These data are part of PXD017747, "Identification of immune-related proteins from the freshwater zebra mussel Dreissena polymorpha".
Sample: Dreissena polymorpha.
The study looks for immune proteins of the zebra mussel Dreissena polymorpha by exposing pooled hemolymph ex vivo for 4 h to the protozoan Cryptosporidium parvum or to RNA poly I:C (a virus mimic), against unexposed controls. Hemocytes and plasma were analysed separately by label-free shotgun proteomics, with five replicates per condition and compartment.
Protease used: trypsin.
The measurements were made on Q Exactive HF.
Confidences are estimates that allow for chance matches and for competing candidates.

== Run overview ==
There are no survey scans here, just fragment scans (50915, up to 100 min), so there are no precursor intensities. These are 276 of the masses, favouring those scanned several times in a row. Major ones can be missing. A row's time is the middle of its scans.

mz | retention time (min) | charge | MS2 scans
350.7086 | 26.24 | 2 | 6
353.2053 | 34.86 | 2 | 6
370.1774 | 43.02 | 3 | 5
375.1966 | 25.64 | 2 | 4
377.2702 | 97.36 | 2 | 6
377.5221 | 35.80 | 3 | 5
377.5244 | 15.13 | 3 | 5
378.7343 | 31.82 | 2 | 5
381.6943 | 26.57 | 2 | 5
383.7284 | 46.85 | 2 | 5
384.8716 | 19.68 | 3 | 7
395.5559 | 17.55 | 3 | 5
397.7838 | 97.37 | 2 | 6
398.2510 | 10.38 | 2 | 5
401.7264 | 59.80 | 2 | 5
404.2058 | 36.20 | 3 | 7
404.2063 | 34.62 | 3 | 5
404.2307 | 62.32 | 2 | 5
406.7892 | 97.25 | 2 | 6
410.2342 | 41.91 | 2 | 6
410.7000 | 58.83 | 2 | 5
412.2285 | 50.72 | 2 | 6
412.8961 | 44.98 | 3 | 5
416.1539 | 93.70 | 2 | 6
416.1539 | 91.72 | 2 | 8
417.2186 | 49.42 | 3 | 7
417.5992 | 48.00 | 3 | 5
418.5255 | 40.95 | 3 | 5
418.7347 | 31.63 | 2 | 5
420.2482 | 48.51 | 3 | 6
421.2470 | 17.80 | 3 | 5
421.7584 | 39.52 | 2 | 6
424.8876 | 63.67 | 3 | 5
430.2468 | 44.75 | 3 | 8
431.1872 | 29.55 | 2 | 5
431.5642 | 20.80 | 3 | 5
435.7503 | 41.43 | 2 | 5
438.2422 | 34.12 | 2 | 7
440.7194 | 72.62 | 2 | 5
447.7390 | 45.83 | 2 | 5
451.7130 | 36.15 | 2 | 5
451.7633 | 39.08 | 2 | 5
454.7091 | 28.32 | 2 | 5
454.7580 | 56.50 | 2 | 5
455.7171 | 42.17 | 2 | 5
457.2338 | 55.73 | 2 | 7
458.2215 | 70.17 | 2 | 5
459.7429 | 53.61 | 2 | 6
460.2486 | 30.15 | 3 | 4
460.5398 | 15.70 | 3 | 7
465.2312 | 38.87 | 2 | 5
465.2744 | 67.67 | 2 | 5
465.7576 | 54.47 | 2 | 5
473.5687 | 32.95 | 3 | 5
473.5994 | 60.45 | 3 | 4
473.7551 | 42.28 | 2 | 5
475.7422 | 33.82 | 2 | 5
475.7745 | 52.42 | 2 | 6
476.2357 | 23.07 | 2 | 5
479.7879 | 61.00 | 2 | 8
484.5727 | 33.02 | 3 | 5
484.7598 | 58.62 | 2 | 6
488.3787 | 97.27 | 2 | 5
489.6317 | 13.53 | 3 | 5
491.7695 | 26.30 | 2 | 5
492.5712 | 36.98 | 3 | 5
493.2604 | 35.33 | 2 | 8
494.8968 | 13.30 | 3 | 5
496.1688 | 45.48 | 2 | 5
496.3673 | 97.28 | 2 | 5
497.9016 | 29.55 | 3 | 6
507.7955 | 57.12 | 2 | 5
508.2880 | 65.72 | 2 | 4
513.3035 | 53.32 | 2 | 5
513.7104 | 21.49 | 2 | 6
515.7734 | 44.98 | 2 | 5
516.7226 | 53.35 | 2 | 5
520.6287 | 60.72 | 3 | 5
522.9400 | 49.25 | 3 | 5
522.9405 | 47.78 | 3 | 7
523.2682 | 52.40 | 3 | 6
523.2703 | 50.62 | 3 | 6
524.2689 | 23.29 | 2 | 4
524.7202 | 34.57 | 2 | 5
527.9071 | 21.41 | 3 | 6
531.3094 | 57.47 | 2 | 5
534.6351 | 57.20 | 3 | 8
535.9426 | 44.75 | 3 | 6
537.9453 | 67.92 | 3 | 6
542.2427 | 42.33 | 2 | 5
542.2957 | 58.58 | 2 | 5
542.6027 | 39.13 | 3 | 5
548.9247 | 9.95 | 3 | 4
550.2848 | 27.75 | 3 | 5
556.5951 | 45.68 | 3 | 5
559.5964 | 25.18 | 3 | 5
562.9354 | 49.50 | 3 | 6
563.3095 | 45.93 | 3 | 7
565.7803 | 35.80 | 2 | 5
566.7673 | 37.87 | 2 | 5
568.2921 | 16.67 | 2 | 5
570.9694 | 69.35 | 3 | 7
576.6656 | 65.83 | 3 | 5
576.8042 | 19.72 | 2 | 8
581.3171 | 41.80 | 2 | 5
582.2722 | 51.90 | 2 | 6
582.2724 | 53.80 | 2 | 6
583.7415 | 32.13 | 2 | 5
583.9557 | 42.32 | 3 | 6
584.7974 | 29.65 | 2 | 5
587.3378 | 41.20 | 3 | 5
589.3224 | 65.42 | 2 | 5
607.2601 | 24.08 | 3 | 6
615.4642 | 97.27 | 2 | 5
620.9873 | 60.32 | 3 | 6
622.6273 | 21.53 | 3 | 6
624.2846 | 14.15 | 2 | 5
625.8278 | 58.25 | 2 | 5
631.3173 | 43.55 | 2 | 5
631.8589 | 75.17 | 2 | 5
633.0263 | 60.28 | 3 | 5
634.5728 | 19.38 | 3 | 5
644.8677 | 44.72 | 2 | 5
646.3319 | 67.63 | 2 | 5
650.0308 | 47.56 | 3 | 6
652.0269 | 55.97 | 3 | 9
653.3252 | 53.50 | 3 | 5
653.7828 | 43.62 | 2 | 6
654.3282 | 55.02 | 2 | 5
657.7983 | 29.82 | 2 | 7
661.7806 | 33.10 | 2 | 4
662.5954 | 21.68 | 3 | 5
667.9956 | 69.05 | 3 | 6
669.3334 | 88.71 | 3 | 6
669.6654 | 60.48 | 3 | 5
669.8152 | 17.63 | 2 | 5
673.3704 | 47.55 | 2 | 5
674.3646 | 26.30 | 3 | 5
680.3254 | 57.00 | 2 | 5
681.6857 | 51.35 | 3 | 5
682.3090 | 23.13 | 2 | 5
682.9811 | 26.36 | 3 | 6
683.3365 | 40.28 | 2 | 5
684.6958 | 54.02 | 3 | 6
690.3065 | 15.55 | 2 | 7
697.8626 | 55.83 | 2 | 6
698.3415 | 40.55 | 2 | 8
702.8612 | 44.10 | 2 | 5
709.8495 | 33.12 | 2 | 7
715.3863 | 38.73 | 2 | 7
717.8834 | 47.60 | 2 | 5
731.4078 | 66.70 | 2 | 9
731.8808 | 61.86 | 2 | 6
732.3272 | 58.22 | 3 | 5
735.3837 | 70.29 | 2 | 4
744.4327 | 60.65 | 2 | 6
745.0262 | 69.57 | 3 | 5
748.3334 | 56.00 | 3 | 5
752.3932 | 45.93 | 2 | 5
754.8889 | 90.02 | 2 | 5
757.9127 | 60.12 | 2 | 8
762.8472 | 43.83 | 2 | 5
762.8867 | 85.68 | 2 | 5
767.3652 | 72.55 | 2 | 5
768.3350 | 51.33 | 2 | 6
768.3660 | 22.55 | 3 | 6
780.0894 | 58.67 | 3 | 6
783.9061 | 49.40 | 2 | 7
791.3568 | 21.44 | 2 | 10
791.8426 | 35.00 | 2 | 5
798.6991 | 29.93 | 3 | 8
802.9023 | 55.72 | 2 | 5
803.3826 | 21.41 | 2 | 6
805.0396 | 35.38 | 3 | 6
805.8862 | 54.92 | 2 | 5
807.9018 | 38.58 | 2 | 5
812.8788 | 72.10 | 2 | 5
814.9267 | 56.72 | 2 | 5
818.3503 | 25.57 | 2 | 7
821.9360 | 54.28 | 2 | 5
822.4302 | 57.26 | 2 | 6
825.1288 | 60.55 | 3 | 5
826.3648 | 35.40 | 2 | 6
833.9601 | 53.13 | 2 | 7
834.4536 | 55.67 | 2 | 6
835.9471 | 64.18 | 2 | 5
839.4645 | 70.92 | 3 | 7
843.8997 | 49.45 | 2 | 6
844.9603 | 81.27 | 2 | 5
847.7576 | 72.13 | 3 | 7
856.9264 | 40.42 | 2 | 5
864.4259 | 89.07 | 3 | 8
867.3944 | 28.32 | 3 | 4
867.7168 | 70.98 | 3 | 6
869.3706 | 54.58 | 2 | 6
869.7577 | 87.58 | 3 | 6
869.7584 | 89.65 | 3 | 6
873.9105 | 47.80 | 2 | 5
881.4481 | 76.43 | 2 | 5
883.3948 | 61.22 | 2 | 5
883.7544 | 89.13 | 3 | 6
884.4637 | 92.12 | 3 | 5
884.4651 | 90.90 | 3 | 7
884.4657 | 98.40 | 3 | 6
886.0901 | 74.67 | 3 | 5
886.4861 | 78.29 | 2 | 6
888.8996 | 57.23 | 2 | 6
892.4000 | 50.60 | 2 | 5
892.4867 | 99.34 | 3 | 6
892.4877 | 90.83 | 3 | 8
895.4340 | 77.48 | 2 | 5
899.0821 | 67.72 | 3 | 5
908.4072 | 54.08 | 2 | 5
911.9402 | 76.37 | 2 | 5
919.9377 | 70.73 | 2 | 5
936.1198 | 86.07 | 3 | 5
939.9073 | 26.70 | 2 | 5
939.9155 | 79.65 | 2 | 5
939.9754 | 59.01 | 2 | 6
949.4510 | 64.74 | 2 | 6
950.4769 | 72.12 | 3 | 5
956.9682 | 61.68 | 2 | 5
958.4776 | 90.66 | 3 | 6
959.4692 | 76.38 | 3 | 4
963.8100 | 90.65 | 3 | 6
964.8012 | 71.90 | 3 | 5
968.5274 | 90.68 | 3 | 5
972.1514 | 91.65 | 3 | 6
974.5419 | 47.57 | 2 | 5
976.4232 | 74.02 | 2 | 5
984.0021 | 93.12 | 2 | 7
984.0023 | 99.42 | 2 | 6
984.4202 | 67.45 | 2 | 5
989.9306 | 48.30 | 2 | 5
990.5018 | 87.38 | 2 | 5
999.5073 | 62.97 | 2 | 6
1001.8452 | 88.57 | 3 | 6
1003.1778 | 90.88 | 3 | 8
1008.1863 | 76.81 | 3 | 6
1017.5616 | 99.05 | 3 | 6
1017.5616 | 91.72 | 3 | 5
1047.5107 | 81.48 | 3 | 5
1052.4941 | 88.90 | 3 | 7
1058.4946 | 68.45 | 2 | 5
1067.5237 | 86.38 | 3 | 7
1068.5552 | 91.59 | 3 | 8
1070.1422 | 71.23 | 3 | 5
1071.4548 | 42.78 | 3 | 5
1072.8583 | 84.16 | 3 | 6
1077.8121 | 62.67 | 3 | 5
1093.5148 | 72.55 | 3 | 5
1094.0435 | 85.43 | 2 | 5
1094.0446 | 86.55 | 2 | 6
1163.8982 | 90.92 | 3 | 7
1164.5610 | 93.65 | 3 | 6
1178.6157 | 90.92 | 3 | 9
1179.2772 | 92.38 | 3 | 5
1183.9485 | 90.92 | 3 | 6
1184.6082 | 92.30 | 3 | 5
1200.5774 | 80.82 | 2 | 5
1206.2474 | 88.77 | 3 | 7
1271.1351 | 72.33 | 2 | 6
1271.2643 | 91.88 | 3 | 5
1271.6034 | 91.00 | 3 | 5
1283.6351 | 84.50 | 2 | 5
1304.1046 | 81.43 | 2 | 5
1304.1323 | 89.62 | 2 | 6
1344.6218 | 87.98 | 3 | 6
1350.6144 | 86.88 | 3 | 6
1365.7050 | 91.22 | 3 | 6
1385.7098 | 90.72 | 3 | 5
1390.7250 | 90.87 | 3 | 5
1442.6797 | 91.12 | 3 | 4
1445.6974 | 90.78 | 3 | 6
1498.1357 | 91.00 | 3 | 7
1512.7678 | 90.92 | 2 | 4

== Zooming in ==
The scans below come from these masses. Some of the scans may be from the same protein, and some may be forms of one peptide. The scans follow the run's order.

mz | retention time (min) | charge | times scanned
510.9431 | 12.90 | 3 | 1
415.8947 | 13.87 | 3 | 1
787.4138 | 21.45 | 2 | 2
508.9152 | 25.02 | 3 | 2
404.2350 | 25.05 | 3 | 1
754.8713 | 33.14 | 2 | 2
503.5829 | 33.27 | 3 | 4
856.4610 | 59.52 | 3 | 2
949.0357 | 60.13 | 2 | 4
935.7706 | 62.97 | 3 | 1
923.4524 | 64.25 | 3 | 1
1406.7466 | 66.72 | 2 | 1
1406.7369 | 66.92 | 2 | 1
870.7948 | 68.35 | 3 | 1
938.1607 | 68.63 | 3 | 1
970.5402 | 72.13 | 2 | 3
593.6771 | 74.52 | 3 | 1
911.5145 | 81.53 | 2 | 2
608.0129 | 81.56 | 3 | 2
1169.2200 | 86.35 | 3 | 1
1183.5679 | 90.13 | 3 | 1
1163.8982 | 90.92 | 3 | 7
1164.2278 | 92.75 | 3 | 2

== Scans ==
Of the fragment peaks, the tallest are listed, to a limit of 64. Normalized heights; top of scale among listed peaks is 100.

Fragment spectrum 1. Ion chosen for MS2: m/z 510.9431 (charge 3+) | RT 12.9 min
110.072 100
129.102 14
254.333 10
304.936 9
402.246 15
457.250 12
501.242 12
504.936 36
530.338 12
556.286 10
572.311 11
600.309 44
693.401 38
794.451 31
Fragment matches:
  402.246 y3 +NLR
  530.338 y4 +K
  693.401 y5 +Y
  794.451 y6 +T
  501.242 b4
  600.309 b5 +V
  457.250 y7-H2O++
  556.286 b9-H2O++
  572.311 a5
  504.936 p-H2O+++
  110.072 imm H
Leading candidate: ERNTVHTYKNLR, 0.99
From: Vitellogenin domain-containing protein (DPMN_192633, A0A9D4BFA6)

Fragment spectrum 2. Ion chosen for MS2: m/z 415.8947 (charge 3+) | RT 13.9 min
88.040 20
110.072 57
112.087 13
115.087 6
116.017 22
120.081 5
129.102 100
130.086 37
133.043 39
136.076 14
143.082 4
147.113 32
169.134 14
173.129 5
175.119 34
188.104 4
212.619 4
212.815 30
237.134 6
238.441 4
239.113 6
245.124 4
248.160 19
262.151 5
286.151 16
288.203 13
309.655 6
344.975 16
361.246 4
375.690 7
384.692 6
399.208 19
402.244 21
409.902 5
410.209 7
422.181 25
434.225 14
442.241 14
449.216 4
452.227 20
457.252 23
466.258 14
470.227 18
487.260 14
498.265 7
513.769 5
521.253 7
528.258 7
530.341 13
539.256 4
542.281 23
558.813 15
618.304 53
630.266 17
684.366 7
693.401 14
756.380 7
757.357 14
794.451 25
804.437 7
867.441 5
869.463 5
Against scan 1, this peptide measures about 285.15 Da lighter. The peaks in common include scan 1's y3, y4, y5 and y6.
Fragment matches:
  175.119 y1 +R
  288.203 y2 +L
  402.244 y3 +N
  530.341 y4 +K
  693.401 y5 +Y
  794.451 y6 +T
  466.258 y7++ +H
  452.227 b4
  457.252 y7-H2O++
  188.104 a2
  110.072 imm H
  112.087 imm R-NH3
  136.076 imm Y
Leading candidate: NTVHTYKNLR, 0.98
From: Vitellogenin domain-containing protein (DPMN_192633, A0A9D4BFA6)

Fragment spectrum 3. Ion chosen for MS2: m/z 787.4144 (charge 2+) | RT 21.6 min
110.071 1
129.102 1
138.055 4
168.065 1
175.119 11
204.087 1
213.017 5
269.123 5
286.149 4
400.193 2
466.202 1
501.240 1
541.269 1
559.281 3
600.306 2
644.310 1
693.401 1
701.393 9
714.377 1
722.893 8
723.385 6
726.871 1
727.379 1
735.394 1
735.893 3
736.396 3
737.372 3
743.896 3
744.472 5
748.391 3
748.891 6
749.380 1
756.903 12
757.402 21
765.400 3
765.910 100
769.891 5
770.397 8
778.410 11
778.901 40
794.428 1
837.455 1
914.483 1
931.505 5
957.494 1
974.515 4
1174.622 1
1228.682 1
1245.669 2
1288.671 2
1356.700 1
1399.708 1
Against scan 1, the neutral mass is about 43.01 Da heavier. The peaks in common include scan 1's b4 and b5. Shifted by that mass: scan 1's y5 to 736.396, y6 to 837.455.
Fragment matches:
  175.119 y1 +R
  736.396 y5
  837.455 y6 +T
  974.515 y7 +H
  1174.622 y9 +TV
  1288.671 y10 +N
  722.893 y11++ +R
  286.149 b2 +ER
  400.193 b3 +N
  501.240 b4 +T
  600.306 b5 +V
  737.372 b6 +H
  1399.708 b11
  957.494 y7-NH3
  714.377 y11-NH3++
  269.123 b2-NH3
  778.410 p-H2O++
  778.901 p-NH3++
  110.071 imm H
Leading candidate: ERNTVHTYK(+43.01)NLR, 0.85 / anything else, 0.15
From: Vitellogenin domain-containing protein (DPMN_192633, A0A9D4BFA6)

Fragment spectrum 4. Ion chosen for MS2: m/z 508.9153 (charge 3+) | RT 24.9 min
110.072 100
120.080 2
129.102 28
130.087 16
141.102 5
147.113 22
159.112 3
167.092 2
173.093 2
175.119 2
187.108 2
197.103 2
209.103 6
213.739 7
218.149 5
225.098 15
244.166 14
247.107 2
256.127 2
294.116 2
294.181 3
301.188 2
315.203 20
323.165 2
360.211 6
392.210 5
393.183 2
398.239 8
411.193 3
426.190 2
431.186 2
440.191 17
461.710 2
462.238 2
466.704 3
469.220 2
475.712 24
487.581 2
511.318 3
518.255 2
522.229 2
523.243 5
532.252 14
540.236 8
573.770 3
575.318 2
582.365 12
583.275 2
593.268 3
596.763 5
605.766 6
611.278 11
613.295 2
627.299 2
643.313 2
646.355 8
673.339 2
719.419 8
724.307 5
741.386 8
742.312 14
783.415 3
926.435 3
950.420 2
Fragment matches:
  147.113 y1 +K
  218.149 y2 +A
  315.203 y3 +P
  462.238 y4 +M(+15.99)
  575.318 y5 +I
  646.355 y6 +A
  783.415 y7 +H
  392.210 y7++
  225.098 b2 +HS
  411.193 b4 +SV
  540.236 b5 +E
  611.278 b6 +A
  742.312 b7 +M
  440.191 b8++ +H
  950.420 b9 +A
  475.712 b9++
  532.252 b10++ +I
  605.766 b11++ +M(+15.99)
  129.102 y1-H2O
  130.087 y1-NH3
  398.239 y4-CH4SO
  511.318 y5-CH4SO
  719.419 y7-CH4SO
  360.211 y7-CH4SO++
  294.116 b3-H2O
  393.183 b4-H2O
  522.229 b5-H2O
  593.268 b6-H2O
  724.307 b7-H2O
  431.186 b8-H2O++
  466.704 b9-H2O++
  523.243 b10-H2O++
  596.763 b11-H2O++
  197.103 a2
  487.581 p-CH4SO+++
  159.112 int. SV-CO
  187.108 int. SV
  209.103 int. HA
  469.220 int. HAIM(+15.99)
  110.072 imm H
Leading candidate: HSSVEAMHAIM(+15.99)PAK, 0.99
From: Vitellogenin domain-containing protein (DPMN_192633, A0A9D4BFA6)

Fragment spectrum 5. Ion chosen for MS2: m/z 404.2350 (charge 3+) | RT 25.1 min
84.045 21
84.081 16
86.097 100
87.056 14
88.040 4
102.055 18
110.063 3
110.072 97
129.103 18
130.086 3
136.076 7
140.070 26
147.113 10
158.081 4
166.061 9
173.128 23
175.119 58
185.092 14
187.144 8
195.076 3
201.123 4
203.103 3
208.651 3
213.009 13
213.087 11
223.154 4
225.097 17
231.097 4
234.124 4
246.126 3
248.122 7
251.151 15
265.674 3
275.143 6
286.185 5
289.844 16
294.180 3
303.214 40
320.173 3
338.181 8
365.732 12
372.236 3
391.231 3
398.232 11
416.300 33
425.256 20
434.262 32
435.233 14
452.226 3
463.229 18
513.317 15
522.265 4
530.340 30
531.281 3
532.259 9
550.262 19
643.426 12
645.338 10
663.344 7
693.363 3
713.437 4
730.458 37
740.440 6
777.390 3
Fragment matches:
  175.119 y1 +R
  303.214 y2 +K
  416.300 y3 +I
  208.651 y3++
  530.340 y4 +N
  265.674 y4++
  643.426 y5 +L
  730.458 y6 +S
  365.732 y6++
  434.262 y7++ +H
  289.844 y7+++
  231.097 b2 +ET
  286.185 y2-NH3
  513.317 y4-NH3
  713.437 y6-NH3
  425.256 y7-H2O++
  213.087 b2-H2O
  463.229 b4-H2O
  550.262 b5-H2O
  663.344 b6-H2O
  777.390 b7-H2O
  102.055 a1
  203.103 a2
  398.232 p-H2O+++
  173.128 int. SL-CO
  201.123 int. SL
  223.154 int. LH-CO
  225.097 int. HS
  251.151 int. LH
  320.173 int. LHS-H2O
  338.181 int. LHS
  452.226 int. HSLN
  84.045 imm E-H2O
  84.081 imm K-NH3
  86.097 imm L/I
  87.056 imm N
  110.072 imm H
Leading candidate: ETLHSLNIKR, 0.99
From: Vitellogenin domain-containing protein (DPMN_192633, A0A9D4BFA6)

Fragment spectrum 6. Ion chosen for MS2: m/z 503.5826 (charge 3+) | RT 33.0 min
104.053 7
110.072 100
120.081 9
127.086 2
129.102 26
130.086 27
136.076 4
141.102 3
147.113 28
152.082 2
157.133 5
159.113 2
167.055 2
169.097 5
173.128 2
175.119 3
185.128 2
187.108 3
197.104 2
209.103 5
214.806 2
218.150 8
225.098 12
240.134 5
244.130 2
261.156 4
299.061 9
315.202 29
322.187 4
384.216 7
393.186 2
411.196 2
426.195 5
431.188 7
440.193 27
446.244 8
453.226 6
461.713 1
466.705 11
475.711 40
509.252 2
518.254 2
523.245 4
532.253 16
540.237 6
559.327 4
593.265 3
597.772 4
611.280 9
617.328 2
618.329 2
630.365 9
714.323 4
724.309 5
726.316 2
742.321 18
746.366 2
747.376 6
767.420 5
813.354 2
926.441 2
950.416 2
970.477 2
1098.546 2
Relative to scan 4, this peptide measures about 16.00 Da lighter. Recurring here: that scan's b7, b8++, b9, b9++, b10++, y1, y2 and y3. Shifted by that mass, divided by the ion's charge: that scan's b11++ to 597.772, y4 to 446.244, y5 to 559.327, y6 to 630.365, y7 to 767.420.
Fragment matches:
  147.113 y1 +K
  218.150 y2 +A
  315.202 y3 +P
  446.244 y4 +M
  559.327 y5 +I
  630.365 y6 +A
  767.420 y7 +H
  384.216 y7++
  1098.546 y10 +EAM
  225.098 b2 +HS
  411.196 b4 +SV
  540.237 b5 +E
  611.280 b6 +A
  742.321 b7 +M
  440.193 b8++ +H
  950.416 b9 +A
  475.711 b9++
  532.253 b10++ +I
  597.772 b11++ +M
  129.102 y1-H2O
  130.086 y1-NH3
  393.186 b4-H2O
  593.265 b6-H2O
  724.309 b7-H2O
  431.188 b8-H2O++
  466.705 b9-H2O++
  523.245 b10-H2O++
  197.104 a2
  714.323 a7
  141.102 int. PA-CO
  157.133 int. AI-CO
  159.113 int. SV-CO
  169.097 int. PA
  185.128 int. AI
  187.108 int. SV
  209.103 int. HA
  322.187 int. HAI
  453.226 int. MHAI
  104.053 imm M
  110.072 imm H
Leading candidate: HSSVEAMHAIMPAK, 0.99
From: Vitellogenin domain-containing protein (DPMN_192633, A0A9D4BFA6)

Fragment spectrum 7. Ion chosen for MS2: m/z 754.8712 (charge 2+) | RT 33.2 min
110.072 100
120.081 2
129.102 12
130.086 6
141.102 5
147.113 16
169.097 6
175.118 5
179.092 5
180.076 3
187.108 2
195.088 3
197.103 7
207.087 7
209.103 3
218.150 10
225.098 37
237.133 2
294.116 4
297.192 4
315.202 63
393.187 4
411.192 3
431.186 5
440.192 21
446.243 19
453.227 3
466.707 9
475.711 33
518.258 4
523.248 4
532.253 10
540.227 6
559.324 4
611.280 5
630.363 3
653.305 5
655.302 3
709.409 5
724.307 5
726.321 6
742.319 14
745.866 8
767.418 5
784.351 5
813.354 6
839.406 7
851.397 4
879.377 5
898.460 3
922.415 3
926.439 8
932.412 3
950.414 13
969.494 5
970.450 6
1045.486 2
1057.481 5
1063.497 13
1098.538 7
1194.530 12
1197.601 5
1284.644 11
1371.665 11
The same neutral mass as scan 6, in a different charge state and at about the same time. The peaks in common include that scan's y1, y2, y3, y4, y5, y6, y7 and y10.
Fragment matches:
  147.113 y1 +K
  218.150 y2 +A
  315.202 y3 +P
  446.243 y4 +M
  559.324 y5 +I
  630.363 y6 +A
  767.418 y7 +H
  898.460 y8 +M
  969.494 y9 +A
  1098.538 y10 +E
  1197.601 y11 +V
  1284.644 y12 +S
  1371.665 y13 +S
  225.098 b2 +HS
  411.192 b4 +SV
  611.280 b6 +EA
  742.319 b7 +M
  879.377 b8 +H
  440.192 b8++
  950.414 b9 +A
  475.711 b9++
  1063.497 b10 +I
  532.253 b10++
  1194.530 b11 +M
  129.102 y1-H2O
  130.086 y1-NH3
  297.192 y3-H2O
  207.087 b2-H2O
  294.116 b3-H2O
  393.187 b4-H2O
  724.307 b7-H2O
  431.186 b8-H2O++
  932.412 b9-H2O
  466.707 b9-H2O++
  1045.486 b10-H2O
  523.248 b10-H2O++
  197.103 a2
  922.415 a9
  745.866 p-H2O++
  141.102 int. PA-CO
  169.097 int. PA
  187.108 int. SV
  209.103 int. HA
  453.227 int. MHAI
  110.072 imm H
Leading candidate: HSSVEAMHAIMPAK, 0.99
From: Vitellogenin domain-containing protein (DPMN_192633, A0A9D4BFA6)

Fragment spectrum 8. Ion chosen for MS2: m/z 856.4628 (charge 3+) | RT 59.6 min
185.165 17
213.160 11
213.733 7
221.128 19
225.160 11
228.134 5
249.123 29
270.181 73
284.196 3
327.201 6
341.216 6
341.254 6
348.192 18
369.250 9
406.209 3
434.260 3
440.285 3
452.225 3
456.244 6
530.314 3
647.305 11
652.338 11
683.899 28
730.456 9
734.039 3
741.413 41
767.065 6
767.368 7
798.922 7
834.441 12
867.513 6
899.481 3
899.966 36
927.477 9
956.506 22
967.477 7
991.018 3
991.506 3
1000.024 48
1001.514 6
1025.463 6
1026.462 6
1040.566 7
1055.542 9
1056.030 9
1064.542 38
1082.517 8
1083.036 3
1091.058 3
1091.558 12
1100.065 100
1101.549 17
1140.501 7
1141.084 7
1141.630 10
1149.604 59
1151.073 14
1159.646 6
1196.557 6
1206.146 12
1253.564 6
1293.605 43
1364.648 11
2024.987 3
Fragment matches:
  730.456 y6
  867.513 y7 +H
  434.260 y7++
  683.899 y11++
  741.413 y12++ +D
  798.922 y13++ +D
  834.441 y14++ +A
  899.966 y15++ +M
  956.506 y16++ +I
  1000.024 y17++ +S
  1064.542 y18++ +E
  1100.065 y19++ +A
  1149.604 y20++ +V
  1206.146 y21++ +I
  270.181 b3 +GVI
  369.250 b4 +V
  440.285 b5 +A
  991.018 y17-H2O++
  991.506 y17-NH3++
  1055.542 y18-H2O++
  1056.030 y18-NH3++
  1091.058 y19-H2O++
  1091.558 y19-NH3++
  1141.084 y20-NH3++
  341.254 a4
  185.165 int. VI-CO
  213.160 int. VI
  228.134 int. LN
  284.196 int. IVA
  341.216 int. LNI
  452.225 int. HSLN
Leading candidate: GVIVAESIMADDRETLHSLNIKR, 0.99
From: Vitellogenin domain-containing protein (DPMN_192633, A0A9D4BFA6)

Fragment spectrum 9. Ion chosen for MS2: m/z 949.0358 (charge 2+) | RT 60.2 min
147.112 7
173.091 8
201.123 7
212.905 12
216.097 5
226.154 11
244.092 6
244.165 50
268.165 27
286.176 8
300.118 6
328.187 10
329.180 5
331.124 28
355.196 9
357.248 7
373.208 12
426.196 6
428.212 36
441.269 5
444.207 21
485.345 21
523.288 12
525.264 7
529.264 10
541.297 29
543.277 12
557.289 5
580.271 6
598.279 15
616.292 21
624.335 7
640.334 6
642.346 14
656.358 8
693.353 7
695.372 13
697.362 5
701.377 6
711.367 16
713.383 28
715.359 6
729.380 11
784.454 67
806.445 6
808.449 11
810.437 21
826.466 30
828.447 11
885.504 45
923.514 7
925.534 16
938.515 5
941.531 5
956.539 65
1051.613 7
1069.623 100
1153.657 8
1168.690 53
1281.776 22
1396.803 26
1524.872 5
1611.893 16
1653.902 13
Fragment matches:
  147.112 y1 +K
  244.165 y2 +P
  357.248 y3 +L
  485.345 y4 +K
  784.454 y7 +PSD
  885.504 y8 +T
  956.539 y9 +A
  1069.623 y10 +L
  1168.690 y11 +V
  1281.776 y12 +L
  1396.803 y13 +D
  1524.872 y14 +Q
  1611.893 y15 +S
  806.445 y15++
  173.091 b2 +AT
  286.176 b3 +I
  373.208 b4 +S
  616.292 b6 +QD
  729.380 b7 +L
  828.447 b8 +V
  941.531 b9 +L
  1653.902 b16
  226.154 y2-H2O
  1051.613 y10-H2O
  268.165 b3-H2O
  355.196 b4-H2O
  598.279 b6-H2O
  711.367 b7-H2O
  810.437 b8-H2O
  923.514 b9-H2O
  701.377 a7
  201.123 int. IS
  216.097 int. SQ
  244.092 int. QD
  300.118 int. PSD
  328.187 int. DLV
  329.180 int. ISQ
  331.124 int. SQD
  428.212 int. PSDK
  441.269 int. DLVL
  444.207 int. ISQD
  541.297 int. PSDKL
Leading candidate: ATISQDLVLATPSDKLPK, 0.99
From: Vitellogenin domain-containing protein (DPMN_192633, A0A9D4BFA6)

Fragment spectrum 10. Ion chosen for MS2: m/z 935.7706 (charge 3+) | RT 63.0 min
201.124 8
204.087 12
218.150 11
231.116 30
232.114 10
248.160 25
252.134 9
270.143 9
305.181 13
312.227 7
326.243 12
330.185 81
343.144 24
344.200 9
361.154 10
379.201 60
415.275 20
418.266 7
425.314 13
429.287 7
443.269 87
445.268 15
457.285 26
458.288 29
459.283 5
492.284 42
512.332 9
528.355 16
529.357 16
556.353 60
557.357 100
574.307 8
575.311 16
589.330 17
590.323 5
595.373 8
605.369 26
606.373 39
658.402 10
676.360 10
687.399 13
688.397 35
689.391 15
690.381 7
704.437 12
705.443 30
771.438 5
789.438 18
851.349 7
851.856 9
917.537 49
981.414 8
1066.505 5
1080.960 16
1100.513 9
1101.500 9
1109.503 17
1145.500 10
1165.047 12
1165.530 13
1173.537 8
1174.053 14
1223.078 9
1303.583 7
Fragment matches:
  218.150 y2 +AK
  305.181 y3 +S
  418.266 y4 +L
  1173.537 y20++
  1223.078 y21++ +V
  201.124 b2 +VT
  361.154 b3 +C(+57.02)
  1080.960 b18++
  1100.513 y19-H2O++
  343.144 b3-H2O
Leading candidate: VTC(+57.02)VQSQYFQPLAYQHGDQVLSAK, carrying a calcium ion in place of two protons (+37.947 Da) at an undetermined site, 0.40 / anything else, 0.60
From: Vitellogenin domain-containing protein (DPMN_192633, A0A9D4BFA6), if the peptide is right

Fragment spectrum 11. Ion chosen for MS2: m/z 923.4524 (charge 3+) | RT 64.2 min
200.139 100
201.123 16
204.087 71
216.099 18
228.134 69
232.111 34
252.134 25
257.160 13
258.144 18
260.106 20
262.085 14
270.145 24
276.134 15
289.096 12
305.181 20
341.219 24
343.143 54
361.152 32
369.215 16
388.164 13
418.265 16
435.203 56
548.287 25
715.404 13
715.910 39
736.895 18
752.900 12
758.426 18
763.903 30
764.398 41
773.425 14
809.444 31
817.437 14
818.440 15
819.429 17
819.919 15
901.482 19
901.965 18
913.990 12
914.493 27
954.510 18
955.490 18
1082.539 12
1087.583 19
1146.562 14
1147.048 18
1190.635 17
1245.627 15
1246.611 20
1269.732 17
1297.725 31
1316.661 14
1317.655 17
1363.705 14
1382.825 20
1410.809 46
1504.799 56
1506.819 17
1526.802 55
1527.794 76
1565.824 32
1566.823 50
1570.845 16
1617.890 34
Fragment matches:
  305.181 y3 +SAK
  418.265 y4 +L
  817.437 y8
  954.510 y9 +H
  1082.539 y10 +Q
  1245.627 y11 +Y
  1316.661 y12 +A
  1526.802 y14 +PL
  763.903 y14++
  901.482 y16++ +FQ
  201.123 b2 +VT
  361.152 b3 +C(+57.02)
  200.139 y2-H2O
  819.429 y15-NH3++
  343.143 b3-H2O
  764.398 y14++ 13C
  818.440 y8 13C
  1317.655 y12 13C
  1527.794 y14 13C
Leading candidate: VTC(+57.02)VQSQYFQPLAYQHGDQVLSAK via the M+1 peak, 0.25 / VTC(+57.02)VQSQYFQ(+0.98)PLAYQHGDQVLSAK, 0.20 / VTC(+57.02)VQ(+0.98)SQYFQPLAYQHGDQVLSAK, 0.15 / VTC(+57.02)VQSQ(+0.98)YFQPLAYQHGDQVLSAK, 0.15 / anything else, 0.25
From: Vitellogenin domain-containing protein (DPMN_192633, A0A9D4BFA6), if the peptide is right

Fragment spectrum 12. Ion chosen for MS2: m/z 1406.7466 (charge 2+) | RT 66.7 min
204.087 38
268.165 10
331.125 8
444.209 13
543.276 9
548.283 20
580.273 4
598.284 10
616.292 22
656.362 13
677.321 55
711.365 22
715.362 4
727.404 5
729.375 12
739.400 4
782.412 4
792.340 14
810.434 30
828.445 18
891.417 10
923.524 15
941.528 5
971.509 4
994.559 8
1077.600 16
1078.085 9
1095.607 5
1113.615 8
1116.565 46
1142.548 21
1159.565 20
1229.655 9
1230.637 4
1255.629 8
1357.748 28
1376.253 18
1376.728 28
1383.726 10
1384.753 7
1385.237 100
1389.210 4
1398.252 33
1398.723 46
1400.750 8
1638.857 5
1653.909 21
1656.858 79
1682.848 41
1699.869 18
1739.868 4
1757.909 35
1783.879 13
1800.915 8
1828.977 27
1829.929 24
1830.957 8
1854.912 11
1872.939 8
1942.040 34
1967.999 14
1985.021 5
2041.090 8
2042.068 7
Fragment matches:
  548.283 y5
  677.321 y6 +E
  792.340 y7 +D
  891.417 y8 +V
  1159.565 y10 +PK(+43.01)
  1400.750 y12 +KL
  1699.869 y15 +PSD
  1800.915 y16 +T
  1985.021 y18 +LA
  616.292 b6
  729.375 b7 +L
  828.445 b8 +V
  941.528 b9 +L
  1113.615 b11 +AT
  1653.909 b16
  1142.548 y10-NH3
  1255.629 y11-NH3
  1383.726 y12-NH3
  1682.848 y15-NH3
  1783.879 y16-NH3
  1854.912 y17-NH3
  1967.999 y18-NH3
  268.165 b3-H2O
  598.284 b6-H2O
  711.365 b7-H2O
  810.434 b8-H2O
  923.524 b9-H2O
  994.559 b10-H2O
  1095.607 b11-H2O
  331.125 int. SQD
  444.209 int. ISQD
Leading candidate: ATISQDLVLATPSDKLPK(+43.01)VDESTQGR, 0.25 / ATISQDLVLATPSDK(+43.01)LPKVDESTQGR, 0.10 / anything else, 0.65
Same sequence; the site is what is uncertain.
From: Vitellogenin domain-containing protein (DPMN_192633, A0A9D4BFA6), if the peptide is right

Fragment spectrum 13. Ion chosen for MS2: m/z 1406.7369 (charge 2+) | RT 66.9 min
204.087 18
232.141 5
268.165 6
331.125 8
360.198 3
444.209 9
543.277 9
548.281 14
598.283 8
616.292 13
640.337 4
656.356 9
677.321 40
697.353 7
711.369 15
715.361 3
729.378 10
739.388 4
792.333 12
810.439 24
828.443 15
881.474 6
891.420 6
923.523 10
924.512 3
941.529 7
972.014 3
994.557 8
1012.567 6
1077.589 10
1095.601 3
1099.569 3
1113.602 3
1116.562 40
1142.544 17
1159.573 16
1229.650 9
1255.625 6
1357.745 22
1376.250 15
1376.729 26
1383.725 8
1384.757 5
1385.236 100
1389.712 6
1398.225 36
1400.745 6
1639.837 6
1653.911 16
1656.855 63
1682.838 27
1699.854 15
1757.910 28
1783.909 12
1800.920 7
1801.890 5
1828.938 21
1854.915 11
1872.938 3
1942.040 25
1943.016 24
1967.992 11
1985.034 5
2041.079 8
Relative to scan 9, this peptide measures about 915.40 Da heavier. Recurring here: scan 9's b6, b7, b8, b9 and b16. Shifted by that mass: scan 9's y2 to 1159.573 (y10 here), y4 to 1400.745 (y12 here), y7 to 1699.854 (y15 here), y8 to 1800.920 (y16 here), y10 to 1985.034 (y18 here).
Fragment matches:
  232.141 y2 +GR
  360.198 y3 +Q
  548.281 y5 +ST
  677.321 y6 +E
  792.333 y7 +D
  891.420 y8 +V
  1159.573 y10 +PK(+43.01)
  1400.745 y12 +KL
  1699.854 y15 +PSD
  1800.920 y16 +T
  1985.034 y18 +LA
  616.292 b6
  729.378 b7 +L
  828.443 b8 +V
  941.529 b9 +L
  1012.567 b10 +A
  1113.602 b11 +T
  1653.911 b16
  1142.544 y10-NH3
  1255.625 y11-NH3
  1383.725 y12-NH3
  1682.838 y15-NH3
  1783.909 y16-NH3
  1854.915 y17-NH3
  1967.992 y18-NH3
  268.165 b3-H2O
  598.283 b6-H2O
  711.369 b7-H2O
  810.439 b8-H2O
  923.523 b9-H2O
  924.512 b9-NH3
  994.557 b10-H2O
  1095.601 b11-H2O
  1398.225 p-NH3++
  331.125 int. SQD
  444.209 int. ISQD
Leading candidate: ATISQDLVLATPSDKLPK(+43.01)VDESTQGR, 0.55 / ATISQDLVLATPSDK(+43.01)LPKVDESTQGR, 0.30 / anything else, 0.15
Same sequence; the site is what is uncertain.
From: Vitellogenin domain-containing protein (DPMN_192633, A0A9D4BFA6)

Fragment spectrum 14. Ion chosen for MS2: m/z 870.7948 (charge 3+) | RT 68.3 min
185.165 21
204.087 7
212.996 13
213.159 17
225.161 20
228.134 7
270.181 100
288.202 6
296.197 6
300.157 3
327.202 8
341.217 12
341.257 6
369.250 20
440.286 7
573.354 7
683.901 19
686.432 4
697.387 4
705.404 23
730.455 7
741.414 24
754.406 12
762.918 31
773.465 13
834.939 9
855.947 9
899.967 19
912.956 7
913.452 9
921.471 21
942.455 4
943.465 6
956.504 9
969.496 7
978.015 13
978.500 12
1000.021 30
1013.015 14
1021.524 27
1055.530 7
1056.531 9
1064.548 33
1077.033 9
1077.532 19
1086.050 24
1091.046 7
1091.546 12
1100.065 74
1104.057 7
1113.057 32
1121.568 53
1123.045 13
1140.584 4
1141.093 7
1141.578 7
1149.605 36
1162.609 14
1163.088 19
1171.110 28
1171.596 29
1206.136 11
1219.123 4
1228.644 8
Against scan 8, this peptide measures about 43.00 Da heavier. The peaks in common include scan 8's b3, b4 and b5. Moved by the same mass, divided by the ion's charge: scan 8's y6 to 773.465, y11++ to 705.404, y12++ to 762.918, y14++ to 855.947, y15++ to 921.471.
Fragment matches:
  686.432 y5
  773.465 y6 +S
  705.404 y11++
  762.918 y12++ +D
  855.947 y14++ +AD
  921.471 y15++ +M
  978.015 y16++ +I
  1021.524 y17++ +S
  1086.050 y18++ +E
  1121.568 y19++ +A
  1171.110 y20++ +V
  270.181 b3 +GVI
  369.250 b4 +V
  440.286 b5 +A
  754.406 y12-NH3++
  912.956 y15-NH3++
  969.496 y16-NH3++
  1013.015 y17-NH3++
  1077.532 y18-NH3++
  1113.057 y19-NH3++
  1219.123 y21-NH3++
  341.257 a4
  185.165 int. VI-CO
  213.159 int. VI
  228.134 int. LN
  300.157 int. VAE
  341.217 int. LNI
  913.452 y15-NH3++ 13C
Leading candidate: GVIVAESIMADDRETLHSLNIK(+43.01)R, 0.85 / anything else, 0.15
From: Vitellogenin domain-containing protein (DPMN_192633, A0A9D4BFA6)

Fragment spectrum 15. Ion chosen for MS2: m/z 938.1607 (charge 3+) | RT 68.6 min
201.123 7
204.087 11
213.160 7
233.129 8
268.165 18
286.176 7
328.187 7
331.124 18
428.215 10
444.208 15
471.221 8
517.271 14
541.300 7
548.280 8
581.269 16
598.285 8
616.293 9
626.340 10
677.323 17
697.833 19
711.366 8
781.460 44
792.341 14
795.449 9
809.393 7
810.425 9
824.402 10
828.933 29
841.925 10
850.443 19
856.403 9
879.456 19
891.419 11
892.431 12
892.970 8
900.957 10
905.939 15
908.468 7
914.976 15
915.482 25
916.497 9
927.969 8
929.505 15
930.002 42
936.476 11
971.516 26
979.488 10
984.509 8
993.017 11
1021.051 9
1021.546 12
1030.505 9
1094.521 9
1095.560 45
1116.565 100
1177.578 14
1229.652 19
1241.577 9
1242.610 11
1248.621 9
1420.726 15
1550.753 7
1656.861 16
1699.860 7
Fragment matches: no ion series assigned
Leading candidate: no reliable match

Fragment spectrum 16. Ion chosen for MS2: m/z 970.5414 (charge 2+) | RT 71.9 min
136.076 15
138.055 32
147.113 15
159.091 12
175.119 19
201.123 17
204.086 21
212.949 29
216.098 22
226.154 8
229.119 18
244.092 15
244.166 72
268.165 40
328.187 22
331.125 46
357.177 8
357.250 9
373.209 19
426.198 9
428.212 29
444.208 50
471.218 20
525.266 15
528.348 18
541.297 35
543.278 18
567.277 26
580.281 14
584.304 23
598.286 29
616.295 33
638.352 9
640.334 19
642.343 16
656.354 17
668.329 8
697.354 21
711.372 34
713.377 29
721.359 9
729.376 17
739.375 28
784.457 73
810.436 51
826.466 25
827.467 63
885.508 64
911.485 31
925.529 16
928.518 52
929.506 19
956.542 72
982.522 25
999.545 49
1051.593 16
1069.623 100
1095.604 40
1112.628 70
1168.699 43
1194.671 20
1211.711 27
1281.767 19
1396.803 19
Relative to scan 9, the neutral mass is about 43.01 Da heavier. Recurring here: scan 9's b4, b6, b7, y1, y2 and y3. Moved by the same mass: scan 9's y4 to 528.348, y7 to 827.467, y8 to 928.518, y9 to 999.545, y10 to 1112.628.
Fragment matches:
  147.113 y1 +K
  244.166 y2 +P
  357.250 y3 +L
  528.348 y4 +K(+43.01)
  827.467 y7 +PSD
  928.518 y8 +T
  999.545 y9 +A
  1112.628 y10 +L
  1211.711 y11 +V
  373.209 b4
  616.295 b6 +QD
  729.376 b7 +L
  226.154 y2-H2O
  713.377 y6-NH3
  911.485 y8-NH3
  982.522 y9-NH3
  1194.671 y11-NH3
  268.165 b3-H2O
  598.286 b6-H2O
  711.372 b7-H2O
  810.436 b8-H2O
  1095.604 b11-H2O
  328.187 int. DLV
  331.125 int. SQD
  357.177 int. QDL
  444.208 int. ISQD
  471.218 int. PSDK(+43.01)
  584.304 int. PSDK(+43.01)L
Leading candidate: ATISQDLVLATPSDK(+43.01)LPK, 0.90
From: Vitellogenin domain-containing protein (DPMN_192633, A0A9D4BFA6)

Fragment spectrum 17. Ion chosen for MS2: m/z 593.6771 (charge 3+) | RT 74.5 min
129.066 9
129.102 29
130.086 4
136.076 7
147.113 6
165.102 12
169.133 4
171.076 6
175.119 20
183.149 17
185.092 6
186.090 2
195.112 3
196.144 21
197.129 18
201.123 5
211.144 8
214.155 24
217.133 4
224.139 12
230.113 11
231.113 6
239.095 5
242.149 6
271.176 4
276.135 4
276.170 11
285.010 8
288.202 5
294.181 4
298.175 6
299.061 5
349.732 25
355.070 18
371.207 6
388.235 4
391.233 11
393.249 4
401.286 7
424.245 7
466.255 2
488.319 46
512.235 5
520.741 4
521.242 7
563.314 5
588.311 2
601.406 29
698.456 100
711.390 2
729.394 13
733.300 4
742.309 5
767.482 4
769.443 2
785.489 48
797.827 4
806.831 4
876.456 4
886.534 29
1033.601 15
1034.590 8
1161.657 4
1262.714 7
Fragment matches:
  175.119 y1 +R
  288.202 y2 +I
  401.286 y3 +L
  488.319 y4 +S
  601.406 y5 +L
  698.456 y6 +P
  349.732 y6++
  785.489 y7 +S
  393.249 y7++
  886.534 y8 +T
  1033.601 y9 +F
  1161.657 y10 +Q
  1262.714 y11 +T
  769.443 y13++ +FK
  242.149 b2 +QI
  271.176 y2-NH3
  767.482 y7-H2O
  224.139 b2-H2O
  371.207 b3-H2O
  729.394 b6-NH3
  876.456 b7-NH3
  214.155 a2
  183.149 int. PL-CO
  185.092 int. SP
  201.123 int. LS
  211.144 int. PL
  230.113 int. TQ
  276.135 int. QF
  276.170 int. FK
  298.175 int. SPL
Leading candidate: QIFKTQFTSPLSLIR, 0.99
From: Vitellogenin domain-containing protein (DPMN_192633, A0A9D4BFA6)

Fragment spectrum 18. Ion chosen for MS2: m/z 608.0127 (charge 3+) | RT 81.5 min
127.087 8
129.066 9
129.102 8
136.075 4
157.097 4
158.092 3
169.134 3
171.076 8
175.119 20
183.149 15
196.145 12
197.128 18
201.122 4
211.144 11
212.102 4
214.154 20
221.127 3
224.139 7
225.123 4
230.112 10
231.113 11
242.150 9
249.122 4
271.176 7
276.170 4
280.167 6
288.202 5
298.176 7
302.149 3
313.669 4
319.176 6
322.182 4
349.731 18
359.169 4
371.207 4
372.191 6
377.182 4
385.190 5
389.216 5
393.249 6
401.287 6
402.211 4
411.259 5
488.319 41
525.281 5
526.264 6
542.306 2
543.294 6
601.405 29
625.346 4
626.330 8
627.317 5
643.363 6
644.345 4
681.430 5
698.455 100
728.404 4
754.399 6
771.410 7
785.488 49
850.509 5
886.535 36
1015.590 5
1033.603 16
Relative to scan 17, the neutral mass is about 43.01 Da heavier. The peaks in common include scan 17's y4, y5, y6, y6++, y7, y7++, y8 and y9.
Fragment matches:
  175.119 y1 +R
  288.202 y2 +I
  401.287 y3 +L
  488.319 y4 +S
  601.405 y5 +L
  698.455 y6 +P
  349.731 y6++
  785.488 y7 +S
  393.249 y7++
  886.535 y8 +T
  1033.603 y9 +F
  242.150 b2 +QI
  389.216 b3 +F
  158.092 y1-NH3
  271.176 y2-NH3
  681.430 y6-NH3
  1015.590 y9-H2O
  224.139 b2-H2O
  225.123 b2-NH3
  371.207 b3-H2O
  372.191 b3-NH3
  542.306 b4-H2O
  543.294 b4-NH3
  644.345 b5-NH3
  322.182 b5-H2O++
  771.410 b6-H2O
  214.154 a2
  183.149 int. PL-CO
  201.122 int. LS
  211.144 int. PL
  212.102 int. TQ-H2O
  221.127 int. FT-CO
  230.112 int. TQ
  231.113 int. FT-H2O
  249.122 int. FT
  280.167 int. SPL-H2O
  298.176 int. SPL
  319.176 int. FK(+43.01)
  359.169 int. TQF-H2O
  377.182 int. TQF
  411.259 int. PLSL
Leading candidate: QIFK(+43.01)TQFTSPLSLIR, 0.90
From: Vitellogenin domain-containing protein (DPMN_192633, A0A9D4BFA6)

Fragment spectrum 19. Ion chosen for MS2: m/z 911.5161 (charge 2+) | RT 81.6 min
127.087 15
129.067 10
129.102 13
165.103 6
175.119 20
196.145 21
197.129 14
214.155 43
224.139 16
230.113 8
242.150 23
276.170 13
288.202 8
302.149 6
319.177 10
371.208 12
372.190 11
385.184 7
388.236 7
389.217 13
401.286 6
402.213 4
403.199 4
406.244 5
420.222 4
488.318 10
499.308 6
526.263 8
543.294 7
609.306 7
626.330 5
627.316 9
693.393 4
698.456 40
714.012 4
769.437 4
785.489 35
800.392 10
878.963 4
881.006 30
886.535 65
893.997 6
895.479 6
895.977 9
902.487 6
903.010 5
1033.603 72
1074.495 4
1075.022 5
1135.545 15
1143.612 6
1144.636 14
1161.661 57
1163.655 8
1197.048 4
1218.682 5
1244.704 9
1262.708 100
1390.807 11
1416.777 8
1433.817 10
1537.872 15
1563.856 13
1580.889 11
Same neutral mass as scan 18, at another charge and at about the same time. The peaks in common include that scan's y1, y2, y3, y4, y6, y7, y8 and y9.
Fragment matches:
  175.119 y1 +R
  288.202 y2 +I
  401.286 y3 +L
  488.318 y4 +S
  698.456 y6 +PL
  785.489 y7 +S
  886.535 y8 +T
  1033.603 y9 +F
  1161.661 y10 +Q
  1262.708 y11 +T
  1433.817 y12 +K(+43.01)
  1580.889 y13 +F
  242.150 b2 +QI
  389.217 b3 +F
  1144.636 y10-NH3
  1244.704 y11-H2O
  1416.777 y12-NH3
  1563.856 y13-NH3
  224.139 b2-H2O
  371.208 b3-H2O
  372.190 b3-NH3
  543.294 b4-NH3
  214.155 a2
  230.113 int. TQ
  319.177 int. FK(+43.01)
  402.213 int. FK(+43.01)T-H2O
  420.222 int. FK(+43.01)T
Leading candidate: QIFK(+43.01)TQFTSPLSLIR, 0.90
From: Vitellogenin domain-containing protein (DPMN_192633, A0A9D4BFA6)

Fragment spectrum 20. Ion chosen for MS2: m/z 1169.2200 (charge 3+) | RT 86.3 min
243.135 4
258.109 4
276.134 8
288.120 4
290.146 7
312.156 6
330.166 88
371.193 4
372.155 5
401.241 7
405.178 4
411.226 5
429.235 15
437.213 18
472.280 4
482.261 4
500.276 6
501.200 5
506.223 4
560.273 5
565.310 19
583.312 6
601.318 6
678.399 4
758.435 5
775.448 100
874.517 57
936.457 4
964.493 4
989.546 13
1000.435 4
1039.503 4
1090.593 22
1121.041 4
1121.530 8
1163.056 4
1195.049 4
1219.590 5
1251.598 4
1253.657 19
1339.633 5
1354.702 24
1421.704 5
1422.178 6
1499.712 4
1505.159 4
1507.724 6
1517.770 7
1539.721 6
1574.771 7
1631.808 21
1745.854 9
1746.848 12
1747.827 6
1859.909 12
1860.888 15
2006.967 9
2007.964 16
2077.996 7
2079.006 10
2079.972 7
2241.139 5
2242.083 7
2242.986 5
Fragment matches:
  290.146 y2 +DR
  437.213 y3 +F
  565.310 y4 +K
  678.399 y5 +I
  775.448 y6 +P
  874.517 y7 +V
  989.546 y8 +D
  1090.593 y9 +T
  1253.657 y10 +Y
  1354.702 y11 +T
  1517.770 y12 +Y
  1631.808 y14 +GG
  1745.854 y15 +N
  1859.909 y16 +N
  2006.967 y17 +F
  2077.996 y18 +A
  1039.503 y18++
  1121.041 y19++ +Y
  330.166 b3 +SEL
  429.235 b4 +V
  500.276 b5 +A
  601.318 b6 +T
  1499.712 b13
  312.156 b3-H2O
  411.226 b4-H2O
  482.261 b5-H2O
  583.312 b6-H2O
  401.241 a4
  472.280 a5
  243.135 int. EL
  258.109 int. QE
  276.134 int. FQ
  371.193 int. QEL
  405.178 int. FQE
  506.223 int. TFQE
  1746.848 y15 13C
  2007.964 y17 13C
  2079.006 y18 13C
Leading candidate: SELVATFQELM(+15.99)YAFNNGGYTYTDVPIKFDR, 0.90
From: Vitellogenin domain-containing protein (DPMN_192633, A0A9D4BFA6)

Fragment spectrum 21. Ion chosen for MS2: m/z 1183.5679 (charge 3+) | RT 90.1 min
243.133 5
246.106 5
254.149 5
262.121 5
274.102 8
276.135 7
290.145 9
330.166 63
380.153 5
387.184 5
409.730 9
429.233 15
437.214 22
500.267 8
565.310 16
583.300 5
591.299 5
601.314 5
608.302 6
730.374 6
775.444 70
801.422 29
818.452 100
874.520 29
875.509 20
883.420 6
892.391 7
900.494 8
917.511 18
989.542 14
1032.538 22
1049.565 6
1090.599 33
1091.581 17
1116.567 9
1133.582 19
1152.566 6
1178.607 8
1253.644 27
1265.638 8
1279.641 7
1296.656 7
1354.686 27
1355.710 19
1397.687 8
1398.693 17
Fragment matches:
  290.145 y2 +DR
  437.214 y3 +F
  818.452 y6 +PIK(+43.01)
  409.730 y6++
  917.511 y7 +V
  1032.538 y8 +D
  1133.582 y9 +T
  1296.656 y10 +Y
  1397.687 y11 +T
  330.166 b3 +SEL
  429.233 b4 +V
  500.267 b5 +A
  601.314 b6 +T
  591.299 y4-NH3
  801.422 y6-NH3
  900.494 y7-NH3
  1116.567 y9-NH3
  1279.641 y10-NH3
  583.300 b6-H2O
  730.374 b7-H2O
  243.133 int. EL
  276.135 int. FQ
Leading candidate: SELVATFQELM(+15.99)YAFNNGGYTYTDVPIK(+43.01)FDR, 0.40 / anything else, 0.60
From: Vitellogenin domain-containing protein (DPMN_192633, A0A9D4BFA6), if the peptide is right

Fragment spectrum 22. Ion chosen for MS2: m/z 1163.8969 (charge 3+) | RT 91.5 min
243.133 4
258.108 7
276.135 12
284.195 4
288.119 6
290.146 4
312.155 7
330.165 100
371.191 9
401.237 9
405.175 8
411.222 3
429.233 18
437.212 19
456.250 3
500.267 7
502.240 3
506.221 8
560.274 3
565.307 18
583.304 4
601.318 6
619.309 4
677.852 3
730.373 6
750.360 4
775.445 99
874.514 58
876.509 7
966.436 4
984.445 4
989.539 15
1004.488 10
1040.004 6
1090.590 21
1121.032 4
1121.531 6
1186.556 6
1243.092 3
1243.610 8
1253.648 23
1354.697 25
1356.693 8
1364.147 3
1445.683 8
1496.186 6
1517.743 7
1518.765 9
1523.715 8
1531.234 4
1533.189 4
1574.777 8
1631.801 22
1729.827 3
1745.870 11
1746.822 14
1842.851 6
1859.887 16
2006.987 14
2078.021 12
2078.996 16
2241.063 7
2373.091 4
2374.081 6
Relative to scan 20, this peptide measures about 15.97 Da lighter. The peaks in common include that scan's y7, y8, y9, y10, y11, y14, y16 and y19++.
Fragment matches:
  290.146 y2 +DR
  437.212 y3 +F
  565.307 y4 +K
  775.445 y6 +PI
  874.514 y7 +V
  989.539 y8 +D
  1090.590 y9 +T
  1253.648 y10 +Y
  1354.697 y11 +T
  677.852 y11++
  1574.777 y13 +GY
  1631.801 y14 +G
  1859.887 y16 +NN
  2241.063 y19 +YAF
  1121.032 y19++
  1186.556 y20++ +M
  1243.092 y21++ +L
  1531.234 y26++
  330.165 b3 +SEL
  429.233 b4 +V
  500.267 b5 +A
  601.318 b6 +T
  1842.851 y16-NH3
  312.155 b3-H2O
  411.222 b4-H2O
  583.304 b6-H2O
  730.373 b7-H2O
  401.237 a4
  243.133 int. EL
  258.108 int. QE
  276.135 int. FQ
  284.195 int. LVA
  371.191 int. QEL
  405.175 int. FQE
  506.221 int. TFQE
  1121.531 y19++ 13C
Leading candidate: SELVATFQELMYAFNNGGYTYTDVPIKFDR, 0.99
From: Vitellogenin domain-containing protein (DPMN_192633, A0A9D4BFA6)

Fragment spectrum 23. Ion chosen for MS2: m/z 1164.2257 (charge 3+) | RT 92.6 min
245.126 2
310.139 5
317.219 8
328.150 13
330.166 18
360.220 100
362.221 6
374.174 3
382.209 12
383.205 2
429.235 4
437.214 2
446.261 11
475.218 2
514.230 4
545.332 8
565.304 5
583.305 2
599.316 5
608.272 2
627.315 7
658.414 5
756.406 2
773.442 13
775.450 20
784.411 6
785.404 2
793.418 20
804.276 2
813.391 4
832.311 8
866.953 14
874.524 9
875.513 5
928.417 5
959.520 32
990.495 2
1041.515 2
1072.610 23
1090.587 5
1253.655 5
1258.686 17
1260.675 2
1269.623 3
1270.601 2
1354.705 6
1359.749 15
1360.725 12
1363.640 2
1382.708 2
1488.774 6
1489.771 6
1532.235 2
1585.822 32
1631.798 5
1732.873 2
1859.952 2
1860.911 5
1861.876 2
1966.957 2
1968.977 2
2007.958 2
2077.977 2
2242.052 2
Relative to scan 22, this peptide measures about 0.99 Da heavier. Recurring here: scan 22's y3, y4, y6, y7, y9, y10, y11 and y14. Shifted by that mass: scan 22's y19 to 2242.052.
Fragment matches:
  437.214 y3 +FDR
  565.304 y4 +K
  775.450 y6 +PI
  874.524 y7 +V
  1090.587 y9 +TD
  1253.655 y10 +Y
  1354.705 y11 +T
  1631.798 y14 +GGY
  2007.958 y17 +FNN(+0.98)
  2242.052 y19 +YA
  330.166 b3 +SEL
  429.235 b4 +V
  1363.640 y23-NH3++
  583.305 b6-H2O
Leading candidate: SELVATFQELMYAFNN(+0.98)GGYTYTDVPIKFDR, 0.75 / SELVATFQELMYAFN(+0.98)NGGYTYTDVPIKFDR, 0.10 / anything else, 0.15
Same sequence; the site is what is uncertain.
From: Vitellogenin domain-containing protein (DPMN_192633, A0A9D4BFA6)

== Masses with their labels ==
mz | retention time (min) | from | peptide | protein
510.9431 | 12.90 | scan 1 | ERNTVHTYKNLR | Vitellogenin domain-containing protein (A0A9D4BFA6)
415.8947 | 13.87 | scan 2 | NTVHTYKNLR | Vitellogenin domain-containing protein (A0A9D4BFA6)
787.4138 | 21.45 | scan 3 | ERNTVHTYK(+43.01)NLR | Vitellogenin domain-containing protein (A0A9D4BFA6)
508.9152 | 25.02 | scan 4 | HSSVEAMHAIM(+15.99)PAK | Vitellogenin domain-containing protein (A0A9D4BFA6)
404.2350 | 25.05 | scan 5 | ETLHSLNIKR | Vitellogenin domain-containing protein (A0A9D4BFA6)
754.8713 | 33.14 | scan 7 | HSSVEAMHAIMPAK | Vitellogenin domain-containing protein (A0A9D4BFA6)
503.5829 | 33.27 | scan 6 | HSSVEAMHAIMPAK | Vitellogenin domain-containing protein (A0A9D4BFA6)
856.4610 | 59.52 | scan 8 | GVIVAESIMADDRETLHSLNIKR | Vitellogenin domain-containing protein (A0A9D4BFA6)
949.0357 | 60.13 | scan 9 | ATISQDLVLATPSDKLPK | Vitellogenin domain-containing protein (A0A9D4BFA6)
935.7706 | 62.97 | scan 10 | VTC(+57.02)VQSQYFQPLAYQHGDQVLSAK, carrying a calcium ion in place of two protons (+37.947 Da) at an undetermined site (only a guess) | Vitellogenin domain-containing protein (A0A9D4BFA6), if the peptide is right
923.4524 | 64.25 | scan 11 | VTC(+57.02)VQSQYFQPLAYQHGDQVLSAK via the M+1 peak (only a guess) | Vitellogenin domain-containing protein (A0A9D4BFA6), if the peptide is right
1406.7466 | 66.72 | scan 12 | ATISQDLVLATPSDKLPK(+43.01)VDESTQGR (only a guess) | Vitellogenin domain-containing protein (A0A9D4BFA6), if the peptide is right
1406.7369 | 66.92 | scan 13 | ATISQDLVLATPSDKLPK(+43.01)VDESTQGR (site uncertain) | Vitellogenin domain-containing protein (A0A9D4BFA6)
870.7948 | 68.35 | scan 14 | GVIVAESIMADDRETLHSLNIK(+43.01)R | Vitellogenin domain-containing protein (A0A9D4BFA6)
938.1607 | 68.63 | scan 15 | unassigned | -
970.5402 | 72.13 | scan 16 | ATISQDLVLATPSDK(+43.01)LPK | Vitellogenin domain-containing protein (A0A9D4BFA6)
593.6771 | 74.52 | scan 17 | QIFKTQFTSPLSLIR | Vitellogenin domain-containing protein (A0A9D4BFA6)
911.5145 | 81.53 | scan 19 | QIFK(+43.01)TQFTSPLSLIR | Vitellogenin domain-containing protein (A0A9D4BFA6)
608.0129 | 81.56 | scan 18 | QIFK(+43.01)TQFTSPLSLIR | Vitellogenin domain-containing protein (A0A9D4BFA6)
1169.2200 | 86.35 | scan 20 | SELVATFQELM(+15.99)YAFNNGGYTYTDVPIKFDR | Vitellogenin domain-containing protein (A0A9D4BFA6)
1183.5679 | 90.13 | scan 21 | SELVATFQELM(+15.99)YAFNNGGYTYTDVPIK(+43.01)FDR (only a guess) | Vitellogenin domain-containing protein (A0A9D4BFA6), if the peptide is right
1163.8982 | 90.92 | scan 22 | SELVATFQELMYAFNNGGYTYTDVPIKFDR | Vitellogenin domain-containing protein (A0A9D4BFA6)
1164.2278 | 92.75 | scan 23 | SELVATFQELMYAFNN(+0.98)GGYTYTDVPIKFDR (site uncertain) | Vitellogenin domain-containing protein (A0A9D4BFA6)

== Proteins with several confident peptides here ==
- Scans 1, 2, 3, 4, 5, 6, 7, 8, 9, 13, 14, 16, 17, 18, 19, 20, 22 and 23: 9 peptides of Vitellogenin domain-containing protein (DPMN_192633, A0A9D4BFA6). These scans cover residues 138-160, 199-210, 216-230, 291-316, 336-365 and 372-385 of its 1555 residues. Scans 10, 11, 12 and 21 may belong here too.